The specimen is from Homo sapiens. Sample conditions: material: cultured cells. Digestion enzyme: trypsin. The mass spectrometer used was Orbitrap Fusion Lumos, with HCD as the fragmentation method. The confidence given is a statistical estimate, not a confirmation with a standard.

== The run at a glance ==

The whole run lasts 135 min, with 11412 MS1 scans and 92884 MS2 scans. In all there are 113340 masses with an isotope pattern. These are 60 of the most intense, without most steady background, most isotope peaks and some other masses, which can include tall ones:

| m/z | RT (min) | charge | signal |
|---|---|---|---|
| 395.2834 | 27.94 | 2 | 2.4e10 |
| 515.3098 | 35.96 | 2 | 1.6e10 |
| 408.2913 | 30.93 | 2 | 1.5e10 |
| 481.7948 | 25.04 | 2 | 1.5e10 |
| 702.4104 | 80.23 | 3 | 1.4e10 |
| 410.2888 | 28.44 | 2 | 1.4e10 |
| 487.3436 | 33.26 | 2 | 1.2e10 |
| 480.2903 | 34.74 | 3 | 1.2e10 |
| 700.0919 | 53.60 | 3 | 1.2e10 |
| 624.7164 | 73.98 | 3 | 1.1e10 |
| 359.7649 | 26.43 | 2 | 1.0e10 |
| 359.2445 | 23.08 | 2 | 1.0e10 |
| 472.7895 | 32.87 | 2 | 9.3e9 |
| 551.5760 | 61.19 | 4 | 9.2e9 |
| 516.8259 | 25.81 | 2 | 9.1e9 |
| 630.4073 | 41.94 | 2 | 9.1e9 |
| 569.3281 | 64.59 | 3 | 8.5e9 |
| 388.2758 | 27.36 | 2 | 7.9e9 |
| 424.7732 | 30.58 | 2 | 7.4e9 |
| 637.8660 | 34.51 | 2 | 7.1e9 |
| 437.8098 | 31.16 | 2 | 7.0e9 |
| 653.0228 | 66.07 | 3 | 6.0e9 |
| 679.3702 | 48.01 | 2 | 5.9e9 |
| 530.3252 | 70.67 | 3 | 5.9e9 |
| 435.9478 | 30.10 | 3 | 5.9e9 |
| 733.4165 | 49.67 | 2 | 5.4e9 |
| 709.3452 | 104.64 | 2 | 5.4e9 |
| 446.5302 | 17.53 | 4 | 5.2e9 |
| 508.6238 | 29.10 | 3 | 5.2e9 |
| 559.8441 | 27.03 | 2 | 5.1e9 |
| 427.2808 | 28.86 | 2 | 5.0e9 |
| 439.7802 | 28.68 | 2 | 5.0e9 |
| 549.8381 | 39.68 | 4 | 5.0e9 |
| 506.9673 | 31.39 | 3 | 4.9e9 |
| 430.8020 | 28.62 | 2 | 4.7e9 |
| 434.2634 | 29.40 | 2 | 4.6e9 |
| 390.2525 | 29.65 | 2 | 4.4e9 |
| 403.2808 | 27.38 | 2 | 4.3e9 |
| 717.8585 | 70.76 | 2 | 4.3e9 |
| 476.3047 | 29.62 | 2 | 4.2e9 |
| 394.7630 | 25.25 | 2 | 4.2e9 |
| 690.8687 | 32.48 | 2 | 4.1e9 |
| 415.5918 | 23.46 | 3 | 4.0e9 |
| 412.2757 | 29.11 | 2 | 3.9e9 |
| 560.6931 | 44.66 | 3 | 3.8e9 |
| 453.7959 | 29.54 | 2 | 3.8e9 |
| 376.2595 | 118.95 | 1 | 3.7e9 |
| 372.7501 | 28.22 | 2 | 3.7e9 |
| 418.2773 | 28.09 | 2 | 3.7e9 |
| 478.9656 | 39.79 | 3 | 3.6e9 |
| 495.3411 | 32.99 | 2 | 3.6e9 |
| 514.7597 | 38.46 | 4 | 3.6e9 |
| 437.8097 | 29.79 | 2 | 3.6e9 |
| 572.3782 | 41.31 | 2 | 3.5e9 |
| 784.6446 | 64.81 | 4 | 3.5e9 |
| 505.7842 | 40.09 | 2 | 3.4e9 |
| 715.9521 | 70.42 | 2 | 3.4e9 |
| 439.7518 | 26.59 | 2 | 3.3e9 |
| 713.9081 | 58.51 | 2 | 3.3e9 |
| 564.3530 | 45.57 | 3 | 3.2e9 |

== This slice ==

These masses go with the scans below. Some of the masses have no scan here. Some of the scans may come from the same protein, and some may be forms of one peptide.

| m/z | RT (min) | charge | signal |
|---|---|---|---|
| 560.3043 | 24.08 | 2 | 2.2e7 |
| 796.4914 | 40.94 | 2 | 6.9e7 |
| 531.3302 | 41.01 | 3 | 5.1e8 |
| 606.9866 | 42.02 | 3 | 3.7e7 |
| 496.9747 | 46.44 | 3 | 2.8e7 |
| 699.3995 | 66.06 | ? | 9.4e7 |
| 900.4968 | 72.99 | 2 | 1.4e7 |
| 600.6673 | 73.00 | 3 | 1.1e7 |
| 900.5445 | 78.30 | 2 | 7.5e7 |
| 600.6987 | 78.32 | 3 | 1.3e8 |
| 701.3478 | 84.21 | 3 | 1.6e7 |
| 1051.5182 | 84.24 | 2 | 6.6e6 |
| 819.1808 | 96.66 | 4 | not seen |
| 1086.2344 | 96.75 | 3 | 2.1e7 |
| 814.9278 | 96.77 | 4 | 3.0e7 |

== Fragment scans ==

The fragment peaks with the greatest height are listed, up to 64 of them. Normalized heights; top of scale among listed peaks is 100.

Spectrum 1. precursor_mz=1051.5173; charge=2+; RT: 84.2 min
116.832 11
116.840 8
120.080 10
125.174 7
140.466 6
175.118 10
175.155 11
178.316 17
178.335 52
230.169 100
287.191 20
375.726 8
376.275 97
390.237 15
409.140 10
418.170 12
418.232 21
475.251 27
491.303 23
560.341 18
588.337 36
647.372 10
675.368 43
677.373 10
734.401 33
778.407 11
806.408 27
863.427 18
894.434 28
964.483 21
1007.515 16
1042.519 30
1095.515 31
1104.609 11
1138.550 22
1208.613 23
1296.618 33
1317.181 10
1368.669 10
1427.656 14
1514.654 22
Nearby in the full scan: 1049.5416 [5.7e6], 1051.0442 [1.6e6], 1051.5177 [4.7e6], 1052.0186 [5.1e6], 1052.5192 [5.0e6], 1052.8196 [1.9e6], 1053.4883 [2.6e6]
Assigned peaks: y1 +K[TMT6plex] = 376.28, y2 +D = 491.30, y3 +W = 677.37, y4 +G = 734.40, y5 +C[Carbamidomethyl] = 894.43, y6 +I = 1007.52, y7 +M = 1138.55, y9 +GT = 1296.62, y10 +M = 1427.66, b1 +[TMT6plex]-G = 287.19, b2 +M = 418.23, b3 +G = 475.25, b4 +L = 588.34, b5 +S = 675.37, b6 +M = 806.41, b7 +G = 863.43, b8 +T = 964.48, b9 +M = 1095.52, b10 +I = 1208.61, a2 = 390.24, a4 = 560.34, a5 = 647.37, precursor-H2O++ = 1042.52, cleaved tag = 230.17
Potential peptides:
* [TMT6plex]-GMGLSMGTMIC[Carbamidomethyl]GWDK[TMT6plex]	firm
From: Proteasome subunit beta type-5 (PSMB5, P28074)

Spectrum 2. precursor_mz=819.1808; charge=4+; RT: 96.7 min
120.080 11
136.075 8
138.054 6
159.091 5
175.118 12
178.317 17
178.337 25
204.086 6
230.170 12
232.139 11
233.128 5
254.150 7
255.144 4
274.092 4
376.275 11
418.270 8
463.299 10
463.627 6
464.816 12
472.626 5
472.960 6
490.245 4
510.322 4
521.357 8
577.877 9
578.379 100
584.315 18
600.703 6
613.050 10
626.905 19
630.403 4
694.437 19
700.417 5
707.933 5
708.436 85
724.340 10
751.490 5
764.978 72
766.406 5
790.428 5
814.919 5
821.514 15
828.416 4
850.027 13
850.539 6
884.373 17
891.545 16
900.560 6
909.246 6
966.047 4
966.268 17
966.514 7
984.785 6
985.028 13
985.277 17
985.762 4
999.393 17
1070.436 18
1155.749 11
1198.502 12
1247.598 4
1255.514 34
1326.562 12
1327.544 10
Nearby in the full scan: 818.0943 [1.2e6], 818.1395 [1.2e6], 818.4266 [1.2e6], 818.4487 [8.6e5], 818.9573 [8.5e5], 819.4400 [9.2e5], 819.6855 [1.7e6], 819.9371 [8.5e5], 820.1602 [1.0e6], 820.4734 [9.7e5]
Assigned peaks: y1 +R = 175.12, y3 +WE = 490.25, y5 +SF = 724.34, y6 +C[Carbamidomethyl] = 884.37, y7 +D = 999.39, y8 +A = 1070.44, y10 +GA = 1198.50, y11 +G = 1255.51, y12 +A = 1326.56, b4++ = 464.82, b5++ +I = 521.36, b6 +N = 1155.75, b6++ = 578.38, b7++ +P = 626.91, b8++ +Y = 708.44, b9++ +L = 764.98, b10++ +L = 821.51, b11++ +G = 850.03, b12++ +T = 900.56, b12-H2O++ = 891.55, immonium F = 120.08, immonium Y = 136.08, immonium W = 159.09, cleaved tag = 230.17
Potential peptides:
* [TMT6plex]-K[TMT6plex]VIEINPYLLGTM[Oxidation]AGGAADC[Carbamidomethyl]SFWER via the M+1 peak	firm
From: Proteasome subunit beta type-5 (PSMB5, P28074)

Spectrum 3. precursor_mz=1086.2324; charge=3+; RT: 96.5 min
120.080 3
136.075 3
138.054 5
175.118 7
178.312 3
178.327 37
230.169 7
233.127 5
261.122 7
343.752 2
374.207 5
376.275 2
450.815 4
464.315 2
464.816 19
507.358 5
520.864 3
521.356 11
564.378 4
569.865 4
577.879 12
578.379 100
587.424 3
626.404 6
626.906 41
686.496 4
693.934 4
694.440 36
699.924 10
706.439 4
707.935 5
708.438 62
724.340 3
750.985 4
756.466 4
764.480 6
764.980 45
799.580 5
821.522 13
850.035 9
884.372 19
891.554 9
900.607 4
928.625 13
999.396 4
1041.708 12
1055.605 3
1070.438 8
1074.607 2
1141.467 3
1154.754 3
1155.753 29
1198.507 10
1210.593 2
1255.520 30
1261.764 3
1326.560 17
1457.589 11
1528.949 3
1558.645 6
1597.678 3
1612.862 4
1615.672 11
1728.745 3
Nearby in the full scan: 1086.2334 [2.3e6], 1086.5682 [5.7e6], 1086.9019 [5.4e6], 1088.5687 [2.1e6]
Assigned peaks: y1 +R = 175.12, y5 = 724.34, y6 +C[Carbamidomethyl] = 884.37, y7 +D = 999.40, y8 +A = 1070.44, y9 +A = 1141.47, y10 +G = 1198.51, y11 +G = 1255.52, y12 +A = 1326.56, y13 +M = 1457.59, y14 +T = 1558.65, y15 +G = 1615.67, y16 +L = 1728.75, b1 +[TMT6plex]-K[TMT6plex] = 587.42, b2 +V = 686.50, b2++ = 343.75, b3 +I = 799.58, b4 +E = 928.63, b4++ = 464.82, b5 +I = 1041.71, b5++ = 521.36, b6 +N = 1155.75, b6++ = 578.38, b7++ +P = 626.91, b8++ +Y = 708.44, b9 +L = 1528.95, b9++ = 764.98, b10++ +L = 821.52, b11++ +G = 850.04, b6-NH3++ = 569.87, b8-NH3++ = 699.92, b9-NH3++ = 756.47, b12-H2O++ = 891.55, internal-PY-CO = 233.13, internal-PY = 261.12, internal-PYL = 374.21, immonium F = 120.08, immonium Y = 136.08, cleaved tag = 230.17
Potential peptides:
* [TMT6plex]-K[TMT6plex]VIEINPYLLGTMAGGAADC[Carbamidomethyl]SFWER	firm
From: Proteasome subunit beta type-5 (PSMB5, P28074)

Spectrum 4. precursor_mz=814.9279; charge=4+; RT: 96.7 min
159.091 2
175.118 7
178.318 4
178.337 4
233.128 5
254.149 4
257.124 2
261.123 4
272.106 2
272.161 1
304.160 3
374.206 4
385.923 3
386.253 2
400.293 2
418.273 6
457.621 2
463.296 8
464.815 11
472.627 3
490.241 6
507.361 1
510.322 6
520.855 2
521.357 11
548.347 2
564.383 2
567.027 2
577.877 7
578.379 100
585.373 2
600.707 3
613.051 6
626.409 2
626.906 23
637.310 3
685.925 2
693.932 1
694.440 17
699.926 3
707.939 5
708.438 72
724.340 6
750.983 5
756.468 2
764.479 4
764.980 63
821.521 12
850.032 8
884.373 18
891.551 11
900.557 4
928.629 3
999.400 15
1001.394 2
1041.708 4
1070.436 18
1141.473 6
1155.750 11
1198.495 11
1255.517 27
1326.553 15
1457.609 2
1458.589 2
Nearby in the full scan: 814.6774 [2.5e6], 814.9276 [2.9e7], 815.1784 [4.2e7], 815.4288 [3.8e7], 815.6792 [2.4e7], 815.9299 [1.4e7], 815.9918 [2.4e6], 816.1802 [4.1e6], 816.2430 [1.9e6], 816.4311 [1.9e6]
The same neutral mass as scan 3, in a different charge state and at about the same time. The peaks in common include scan 3's y5, y6, y7, y8, y9, y10, y11 and y12.
Assigned peaks: y1 +R = 175.12, y2 +E = 304.16, y3 +W = 490.24, y4 +F = 637.31, y5 +S = 724.34, y6 +C[Carbamidomethyl] = 884.37, y7 +D = 999.40, y8 +A = 1070.44, y9 +A = 1141.47, y10 +G = 1198.50, y11 +G = 1255.52, y12 +A = 1326.55, b3++ +[TMT6plex]-K[TMT6plex]VI = 400.29, b4 +E = 928.63, b4++ = 464.82, b5 +I = 1041.71, b5++ = 521.36, b6 +N = 1155.75, b6++ = 578.38, b7++ +P = 626.91, b8++ +Y = 708.44, b9++ +L = 764.98, b10++ +L = 821.52, b11++ +G = 850.03, b12++ +T = 900.56, b8-NH3++ = 699.93, b9-NH3++ = 756.47, b12-H2O++ = 891.55, internal-PY-CO = 233.13, internal-LGT-H2O = 254.15, internal-AGGA = 257.12, internal-PY = 261.12, internal-LGT = 272.16, internal-PYL = 374.21, immonium W = 159.09
Potential peptides:
* [TMT6plex]-K[TMT6plex]VIEINPYLLGTMAGGAADC[Carbamidomethyl]SFWER	firm
From: Proteasome subunit beta type-5 (PSMB5, P28074)

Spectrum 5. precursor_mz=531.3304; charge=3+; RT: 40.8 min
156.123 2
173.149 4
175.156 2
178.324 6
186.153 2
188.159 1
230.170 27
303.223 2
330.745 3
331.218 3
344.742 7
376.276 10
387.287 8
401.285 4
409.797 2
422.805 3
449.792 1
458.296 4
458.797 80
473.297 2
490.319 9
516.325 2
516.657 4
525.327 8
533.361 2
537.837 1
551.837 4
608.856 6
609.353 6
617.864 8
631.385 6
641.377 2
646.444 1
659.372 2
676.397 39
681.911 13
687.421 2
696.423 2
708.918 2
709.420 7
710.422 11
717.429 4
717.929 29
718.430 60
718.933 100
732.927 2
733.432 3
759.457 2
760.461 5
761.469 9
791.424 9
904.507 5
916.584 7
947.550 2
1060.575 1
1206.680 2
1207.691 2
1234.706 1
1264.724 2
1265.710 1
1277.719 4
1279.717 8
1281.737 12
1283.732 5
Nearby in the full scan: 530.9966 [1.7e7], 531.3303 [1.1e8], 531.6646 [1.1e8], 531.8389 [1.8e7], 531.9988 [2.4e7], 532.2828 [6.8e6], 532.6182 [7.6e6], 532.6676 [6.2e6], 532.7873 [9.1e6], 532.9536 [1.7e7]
Assigned peaks: y1 +K[TMT6plex] = 376.28, y2 +N = 490.32, y3 +W = 676.40, y4 +D = 791.42, y5 +I = 904.51, y6++ +K[TMT6plex] = 631.39, b1 +[TMT6plex]-T = 331.22, b2++ +K[TMT6plex] = 344.74, b3++ +I = 401.29, b4 +D = 916.58, b4++ = 458.80, b5++ +W = 551.84, b6++ +N = 608.86, y2-NH3 = 473.30, y3-NH3 = 659.37, b4-H2O++ = 449.79, a1 = 303.22, precursor-H2O+++ = 525.33, cleaved tag = 230.17, b6++ 13C = 609.35
Potential peptides:
* [TMT6plex]-TK[TMT6plex]IDWNK[TMT6plex]	firm
From: F-actin-capping protein subunit alpha-1 (CAPZA1, P52907) (or a close relative)

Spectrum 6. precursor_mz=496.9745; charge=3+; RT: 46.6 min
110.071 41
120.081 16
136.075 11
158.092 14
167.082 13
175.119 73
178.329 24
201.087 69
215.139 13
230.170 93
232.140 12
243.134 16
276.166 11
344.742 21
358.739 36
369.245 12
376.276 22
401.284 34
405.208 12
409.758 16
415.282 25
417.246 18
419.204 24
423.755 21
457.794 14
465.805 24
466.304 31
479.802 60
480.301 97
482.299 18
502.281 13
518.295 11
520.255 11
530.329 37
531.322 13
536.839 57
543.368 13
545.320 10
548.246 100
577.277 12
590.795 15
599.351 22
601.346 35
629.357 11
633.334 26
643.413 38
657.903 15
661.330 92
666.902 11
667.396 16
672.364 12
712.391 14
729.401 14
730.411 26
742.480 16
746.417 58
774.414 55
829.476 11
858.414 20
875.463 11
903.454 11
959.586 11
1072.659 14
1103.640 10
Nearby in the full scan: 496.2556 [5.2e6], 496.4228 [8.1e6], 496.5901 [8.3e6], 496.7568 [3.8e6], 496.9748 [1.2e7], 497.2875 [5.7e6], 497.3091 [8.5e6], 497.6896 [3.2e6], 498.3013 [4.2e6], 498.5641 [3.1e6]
Assigned peaks: y1 +R = 175.12, y3 +IE = 417.25, y4 +L = 530.33, y5 +I = 643.41, y6 +V = 742.48, y9 +PYT = 1103.64, b5++ = 423.76, b6 +I = 959.59, b6++ = 480.30, b7++ +L = 536.84, b9++ +IE = 657.90, y1-NH3 = 158.09, b3-NH3 = 629.36, b4-NH3 = 730.41, b5-NH3 = 829.48, immonium Y = 136.08, cleaved tag = 230.17
Potential peptides:
* [TMT6plex]-RPYTVILIER	firm
From: Ribosome maturation protein SBDS (SBDS, Q9Y3A5)

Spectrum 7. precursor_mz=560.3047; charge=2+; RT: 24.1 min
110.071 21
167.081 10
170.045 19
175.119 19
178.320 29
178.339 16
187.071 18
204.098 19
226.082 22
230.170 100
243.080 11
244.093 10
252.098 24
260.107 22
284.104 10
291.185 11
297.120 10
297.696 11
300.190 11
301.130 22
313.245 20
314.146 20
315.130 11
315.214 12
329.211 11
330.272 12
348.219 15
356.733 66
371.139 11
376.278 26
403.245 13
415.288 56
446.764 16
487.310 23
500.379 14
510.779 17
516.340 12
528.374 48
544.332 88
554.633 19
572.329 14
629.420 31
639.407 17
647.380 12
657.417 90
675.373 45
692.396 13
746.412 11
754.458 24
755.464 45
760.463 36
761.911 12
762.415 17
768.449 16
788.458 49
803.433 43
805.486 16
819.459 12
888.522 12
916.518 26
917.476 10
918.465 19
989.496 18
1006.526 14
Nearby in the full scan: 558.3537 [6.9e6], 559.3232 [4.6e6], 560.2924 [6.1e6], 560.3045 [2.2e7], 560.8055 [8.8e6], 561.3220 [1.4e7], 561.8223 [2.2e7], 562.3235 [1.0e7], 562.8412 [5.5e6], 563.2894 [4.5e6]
Assigned peaks: y2 +NA = 204.10, y7 = 1006.53, b3 +IGK[TMT6plex] = 528.37, b4 +E = 657.42, b4++ = 329.21, b5 +M = 788.46, b6 +Q = 916.52, y2-NH3 = 187.07, y3-H2O = 314.15, y3-NH3 = 315.13, y7-NH3 = 989.50, b4-H2O = 639.41, a3 = 500.38, a4 = 629.42, a5 = 760.46, a6 = 888.52, internal-GK[TMT6plex]E = 544.33, internal-GK[TMT6plex]EM = 675.37, internal-K[TMT6plex]EMQ = 746.41, cleaved tag = 230.17
Potential peptides:
* IGK[TMT6plex]EMQNA	good
From: F-actin-capping protein subunit alpha-1 (CAPZA1, P52907) (or a close relative)

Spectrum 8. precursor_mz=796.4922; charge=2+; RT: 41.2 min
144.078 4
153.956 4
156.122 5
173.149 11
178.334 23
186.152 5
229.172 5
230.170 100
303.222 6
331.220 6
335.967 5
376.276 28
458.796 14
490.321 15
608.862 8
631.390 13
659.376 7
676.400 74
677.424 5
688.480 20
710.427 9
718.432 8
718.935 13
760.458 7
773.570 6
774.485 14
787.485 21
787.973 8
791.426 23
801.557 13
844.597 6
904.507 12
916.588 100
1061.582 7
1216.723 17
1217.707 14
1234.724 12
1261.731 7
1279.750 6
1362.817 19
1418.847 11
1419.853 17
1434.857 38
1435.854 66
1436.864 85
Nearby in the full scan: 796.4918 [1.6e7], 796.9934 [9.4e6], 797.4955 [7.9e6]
Same neutral mass as scan 5, in a different charge state and at about the same time. Shared peaks include scan 5's b4++, b6++, y1, y2, y3, y4, y5 and y6++.
Assigned peaks: y1 +K[TMT6plex] = 376.28, y2 +N = 490.32, y3 +W = 676.40, y4 +D = 791.43, y5 +I = 904.51, y6++ +K[TMT6plex] = 631.39, b1 +[TMT6plex]-T = 331.22, b2 +K[TMT6plex] = 688.48, b3 +I = 801.56, b4 +D = 916.59, b4++ = 458.80, b6 +WN = 1216.72, b6++ = 608.86, y3-NH3 = 659.38, a1 = 303.22, a3 = 773.57, precursor-H2O++ = 787.49, precursor-NH3++ = 787.97, cleaved tag = 230.17
Potential peptides:
* [TMT6plex]-TK[TMT6plex]IDWNK[TMT6plex]	firm
From: F-actin-capping protein subunit alpha-1 (CAPZA1, P52907) (or a close relative)

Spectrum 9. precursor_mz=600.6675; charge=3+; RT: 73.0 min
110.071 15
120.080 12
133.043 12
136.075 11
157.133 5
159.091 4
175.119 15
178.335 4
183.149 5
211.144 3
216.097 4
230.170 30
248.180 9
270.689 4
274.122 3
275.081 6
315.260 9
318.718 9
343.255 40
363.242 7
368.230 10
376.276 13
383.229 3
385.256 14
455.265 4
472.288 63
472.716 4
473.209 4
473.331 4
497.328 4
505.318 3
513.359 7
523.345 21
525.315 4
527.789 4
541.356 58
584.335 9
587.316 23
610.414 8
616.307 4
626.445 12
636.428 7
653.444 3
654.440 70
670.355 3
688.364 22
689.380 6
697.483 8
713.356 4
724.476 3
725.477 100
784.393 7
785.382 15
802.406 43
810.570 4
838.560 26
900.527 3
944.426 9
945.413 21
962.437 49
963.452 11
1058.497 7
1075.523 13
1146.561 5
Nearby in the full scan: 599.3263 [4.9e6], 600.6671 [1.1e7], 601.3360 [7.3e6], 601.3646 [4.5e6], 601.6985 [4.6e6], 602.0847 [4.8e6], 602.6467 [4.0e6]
Assigned peaks: y1 +R = 175.12, y3 +PL = 385.26, y4 +S = 472.29, y5 +D = 587.32, y6 +T = 688.36, y7 +N = 802.41, y8 +C[Carbamidomethyl] = 962.44, y9 +L = 1075.52, y10 +A = 1146.56, b1 +[TMT6plex]-L = 343.26, b3 +PT = 541.36, b4 +I = 654.44, b5 +A = 725.48, b6 +L = 838.56, y3-NH3 = 368.23, y4-NH3 = 455.27, y6-H2O = 670.36, y7-H2O = 784.39, y7-NH3 = 785.38, y8-H2O = 944.43, y8-NH3 = 945.41, y8-H2O++ = 472.72, y8-NH3++ = 473.21, y9-NH3 = 1058.50, b3-H2O = 523.35, b4-H2O = 636.43, a1 = 315.26, a3 = 513.36, a4 = 626.45, a5 = 697.48, a6 = 810.57, internal-PL-CO = 183.15, internal-PL = 211.14, internal-NT = 216.10, internal-LC[Carbamidomethyl] = 274.12, internal-C[Carbamidomethyl]N = 275.08, internal-PTIA = 383.23, immonium C(cam) = 133.04, cleaved tag = 230.17
Potential peptides:
* [TMT6plex]-LPTIALC[Carbamidomethyl]NTDSPLR	firm
From: Small ribosomal subunit protein uS2B (RPSA2, A0A8I5KQE6) (or a close relative)

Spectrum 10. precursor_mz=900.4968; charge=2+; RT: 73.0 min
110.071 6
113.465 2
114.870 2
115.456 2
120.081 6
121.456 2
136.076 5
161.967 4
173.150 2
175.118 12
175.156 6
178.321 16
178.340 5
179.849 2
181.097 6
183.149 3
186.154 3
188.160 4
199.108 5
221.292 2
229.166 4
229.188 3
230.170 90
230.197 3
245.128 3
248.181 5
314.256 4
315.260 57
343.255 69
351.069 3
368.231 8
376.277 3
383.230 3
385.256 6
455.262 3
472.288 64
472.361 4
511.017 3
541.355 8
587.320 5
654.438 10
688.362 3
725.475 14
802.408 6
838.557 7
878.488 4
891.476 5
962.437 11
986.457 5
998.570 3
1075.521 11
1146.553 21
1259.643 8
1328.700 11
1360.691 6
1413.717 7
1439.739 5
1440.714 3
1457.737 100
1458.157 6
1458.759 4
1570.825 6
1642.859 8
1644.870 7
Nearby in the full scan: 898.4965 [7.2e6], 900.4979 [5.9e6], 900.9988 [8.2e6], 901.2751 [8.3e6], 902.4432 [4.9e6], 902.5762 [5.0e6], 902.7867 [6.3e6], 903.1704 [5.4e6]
Same neutral mass as scan 9, in a different charge state and at about the same time. Shared peaks include that scan's y3, y4, y5, y6, y7, y8, y9 and y10.
Assigned peaks: y1 +R = 175.12, y3 +PL = 385.26, y4 +S = 472.29, y5 +D = 587.32, y6 +T = 688.36, y7 +N = 802.41, y8 +C[Carbamidomethyl] = 962.44, y9 +L = 1075.52, y10 +A = 1146.55, y11 +I = 1259.64, y12 +T = 1360.69, y13 +P = 1457.74, b1 +[TMT6plex]-L = 343.26, b3 +PT = 541.36, b4 +I = 654.44, b5 +A = 725.48, b6 +L = 838.56, b10 = 1328.70, y3-NH3 = 368.23, y4-NH3 = 455.26, y13-H2O = 1439.74, y13-NH3 = 1440.71, a1 = 315.26, internal-PT-H2O = 181.10, internal-PT = 199.11, internal-PTIA = 383.23, cleaved tag = 230.17
Potential peptides:
* [TMT6plex]-LPTIALC[Carbamidomethyl]NTDSPLR	firm
From: Small ribosomal subunit protein uS2B (RPSA2, A0A8I5KQE6) (or a close relative)

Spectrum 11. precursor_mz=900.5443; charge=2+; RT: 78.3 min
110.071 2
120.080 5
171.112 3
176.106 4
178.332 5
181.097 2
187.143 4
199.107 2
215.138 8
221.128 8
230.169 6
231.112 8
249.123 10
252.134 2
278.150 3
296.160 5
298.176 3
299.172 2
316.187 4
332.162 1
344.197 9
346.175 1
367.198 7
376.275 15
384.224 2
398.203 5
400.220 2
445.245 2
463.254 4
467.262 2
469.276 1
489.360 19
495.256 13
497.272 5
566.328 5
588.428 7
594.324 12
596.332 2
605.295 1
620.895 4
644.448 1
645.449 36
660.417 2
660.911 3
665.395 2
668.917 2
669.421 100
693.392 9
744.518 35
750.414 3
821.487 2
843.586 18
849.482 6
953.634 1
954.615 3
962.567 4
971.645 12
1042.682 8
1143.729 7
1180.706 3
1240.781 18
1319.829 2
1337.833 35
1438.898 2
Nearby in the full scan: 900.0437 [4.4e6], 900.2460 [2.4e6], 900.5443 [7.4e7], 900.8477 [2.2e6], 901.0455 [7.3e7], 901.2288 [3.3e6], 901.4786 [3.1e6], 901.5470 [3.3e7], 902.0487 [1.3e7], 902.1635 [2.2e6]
Assigned peaks: y1 +K[TMT6plex] = 376.28, y2 +L = 489.36, y3 +V = 588.43, y4 +G = 645.45, y5 +V = 744.52, y6 +V = 843.59, y7 +Q = 971.65, y8 +A = 1042.68, y9 +T = 1143.73, y10 +P = 1240.78, y10++ = 620.90, y11 +P = 1337.83, y11++ = 669.42, b2 +FT = 249.12, b4 +IT = 463.25, y7-NH3 = 954.62, y11-H2O = 1319.83, y11-H2O++ = 660.42, y11-NH3++ = 660.91, b2-H2O = 231.11, b3-H2O = 344.20, b4-H2O = 445.25, a2 = 221.13, internal-TP-CO = 171.11, internal-TP-H2O = 181.10, internal-TI-CO = 187.14, internal-TP = 199.11, internal-TI = 215.14, internal-TPP-H2O = 278.15, internal-TPP = 296.16, internal-TIT-H2O = 298.18, internal-AQV = 299.17, internal-TIT = 316.19, internal-PPTA = 367.20, internal-QVVG = 384.22, internal-PTAQ = 398.20, internal-TAQV = 400.22, internal-PPTAQ = 495.26, internal-PTAQV = 497.27, internal-PPTAQV = 594.32, immonium F = 120.08, cleaved tag = 230.17
Potential peptides:
* FTITPPTAQVVGVLK[TMT6plex]	firm
From: F-actin-capping protein subunit alpha-1 (CAPZA1, P52907)

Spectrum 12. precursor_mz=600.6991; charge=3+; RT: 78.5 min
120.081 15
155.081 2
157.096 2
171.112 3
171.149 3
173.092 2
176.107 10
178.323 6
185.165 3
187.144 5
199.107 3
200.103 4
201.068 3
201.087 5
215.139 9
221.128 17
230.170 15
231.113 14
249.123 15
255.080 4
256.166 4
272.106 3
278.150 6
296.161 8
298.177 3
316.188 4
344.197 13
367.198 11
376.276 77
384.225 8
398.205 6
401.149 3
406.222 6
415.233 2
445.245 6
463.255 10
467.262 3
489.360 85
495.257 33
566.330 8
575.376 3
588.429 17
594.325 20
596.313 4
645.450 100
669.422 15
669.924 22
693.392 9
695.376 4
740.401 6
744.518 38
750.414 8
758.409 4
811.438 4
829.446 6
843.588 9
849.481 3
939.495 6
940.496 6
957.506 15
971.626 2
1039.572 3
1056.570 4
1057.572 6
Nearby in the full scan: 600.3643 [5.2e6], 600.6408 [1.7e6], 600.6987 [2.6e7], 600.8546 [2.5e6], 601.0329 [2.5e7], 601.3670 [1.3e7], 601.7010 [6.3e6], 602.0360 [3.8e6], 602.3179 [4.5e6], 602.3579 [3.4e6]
Same neutral mass as scan 11, in a different charge state and at about the same time. The peaks in common include scan 11's b4, y1, y2, y3, y4, y5, y6 and y11++.
Assigned peaks: y1 +K[TMT6plex] = 376.28, y2 +L = 489.36, y3 +V = 588.43, y4 +G = 645.45, y5 +V = 744.52, y6 +V = 843.59, y11++ = 669.42, b2 +FT = 249.12, b4 +IT = 463.26, b7 +PPT = 758.41, b8 +A = 829.45, b9 +Q = 957.51, b10 +V = 1056.57, b2-H2O = 231.11, b3-H2O = 344.20, b4-H2O = 445.25, b7-H2O = 740.40, b8-H2O = 811.44, b9-H2O = 939.50, a2 = 221.13, internal-TA-H2O = 155.08, internal-VG = 157.10, internal-TP-CO = 171.11, internal-TA = 173.09, internal-TI-CO = 187.14, internal-TP = 199.11, internal-AQ = 200.10, internal-TI = 215.14, internal-VVG = 256.17, internal-TPP-H2O = 278.15, internal-TPP = 296.16, internal-TIT-H2O = 298.18, internal-TIT = 316.19, internal-PPTA = 367.20, internal-QVVG = 384.23, internal-PTAQ = 398.21, internal-PPTAQ = 495.26, internal-PPTAQV = 594.33, immonium F = 120.08, cleaved tag = 230.17, y11++ 13C = 669.92, b9-H2O 13C = 940.50
Potential peptides:
* FTITPPTAQVVGVLK[TMT6plex]	firm
From: F-actin-capping protein subunit alpha-1 (CAPZA1, P52907)

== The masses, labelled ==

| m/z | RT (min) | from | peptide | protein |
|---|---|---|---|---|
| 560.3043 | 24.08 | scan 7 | IGK[TMT6plex]EMQNA | CAPZA1 (or a close relative) |
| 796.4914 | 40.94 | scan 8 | [TMT6plex]-TK[TMT6plex]IDWNK[TMT6plex] | CAPZA1 (or a close relative) |
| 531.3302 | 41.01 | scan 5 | [TMT6plex]-TK[TMT6plex]IDWNK[TMT6plex] | CAPZA1 (or a close relative) |
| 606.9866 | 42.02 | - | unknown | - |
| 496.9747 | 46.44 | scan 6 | [TMT6plex]-RPYTVILIER | SBDS |
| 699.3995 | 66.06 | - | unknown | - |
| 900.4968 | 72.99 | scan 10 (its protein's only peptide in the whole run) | [TMT6plex]-LPTIALC[Carbamidomethyl]NTDSPLR | RPSA2 (or a close relative) (rests on one peptide) |
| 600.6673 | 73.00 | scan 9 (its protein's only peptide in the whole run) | [TMT6plex]-LPTIALC[Carbamidomethyl]NTDSPLR | RPSA2 (or a close relative) (rests on one peptide) |
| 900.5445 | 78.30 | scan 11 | FTITPPTAQVVGVLK[TMT6plex] | CAPZA1 |
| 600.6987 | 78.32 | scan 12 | FTITPPTAQVVGVLK[TMT6plex] | CAPZA1 |
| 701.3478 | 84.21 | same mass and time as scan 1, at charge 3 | [TMT6plex]-GMGLSMGTMIC[Carbamidomethyl]GWDK[TMT6plex] | PSMB5 |
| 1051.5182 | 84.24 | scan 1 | [TMT6plex]-GMGLSMGTMIC[Carbamidomethyl]GWDK[TMT6plex] | PSMB5 |
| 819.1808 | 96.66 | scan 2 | [TMT6plex]-K[TMT6plex]VIEINPYLLGTM[Oxidation]AGGAADC[Carbamidomethyl]SFWER via the M+1 peak | PSMB5 |
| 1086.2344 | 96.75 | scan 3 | [TMT6plex]-K[TMT6plex]VIEINPYLLGTMAGGAADC[Carbamidomethyl]SFWER | PSMB5 |
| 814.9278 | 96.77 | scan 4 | [TMT6plex]-K[TMT6plex]VIEINPYLLGTMAGGAADC[Carbamidomethyl]SFWER | PSMB5 |

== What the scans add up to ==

- Scans 1, 2, 3 and 4: 2 peptides of Proteasome subunit beta type-5 (PSMB5, P28074). These scans cover residues 92-116 and 151-165 of its 263 residues.
- Scans 5, 7, 8, 11 and 12: 3 peptides of F-actin-capping protein subunit alpha-1 (CAPZA1, P52907). These scans cover residues 179-193, 267-273 and 279-286 of its 286 residues. 2 of the peptides could also come from a close relative.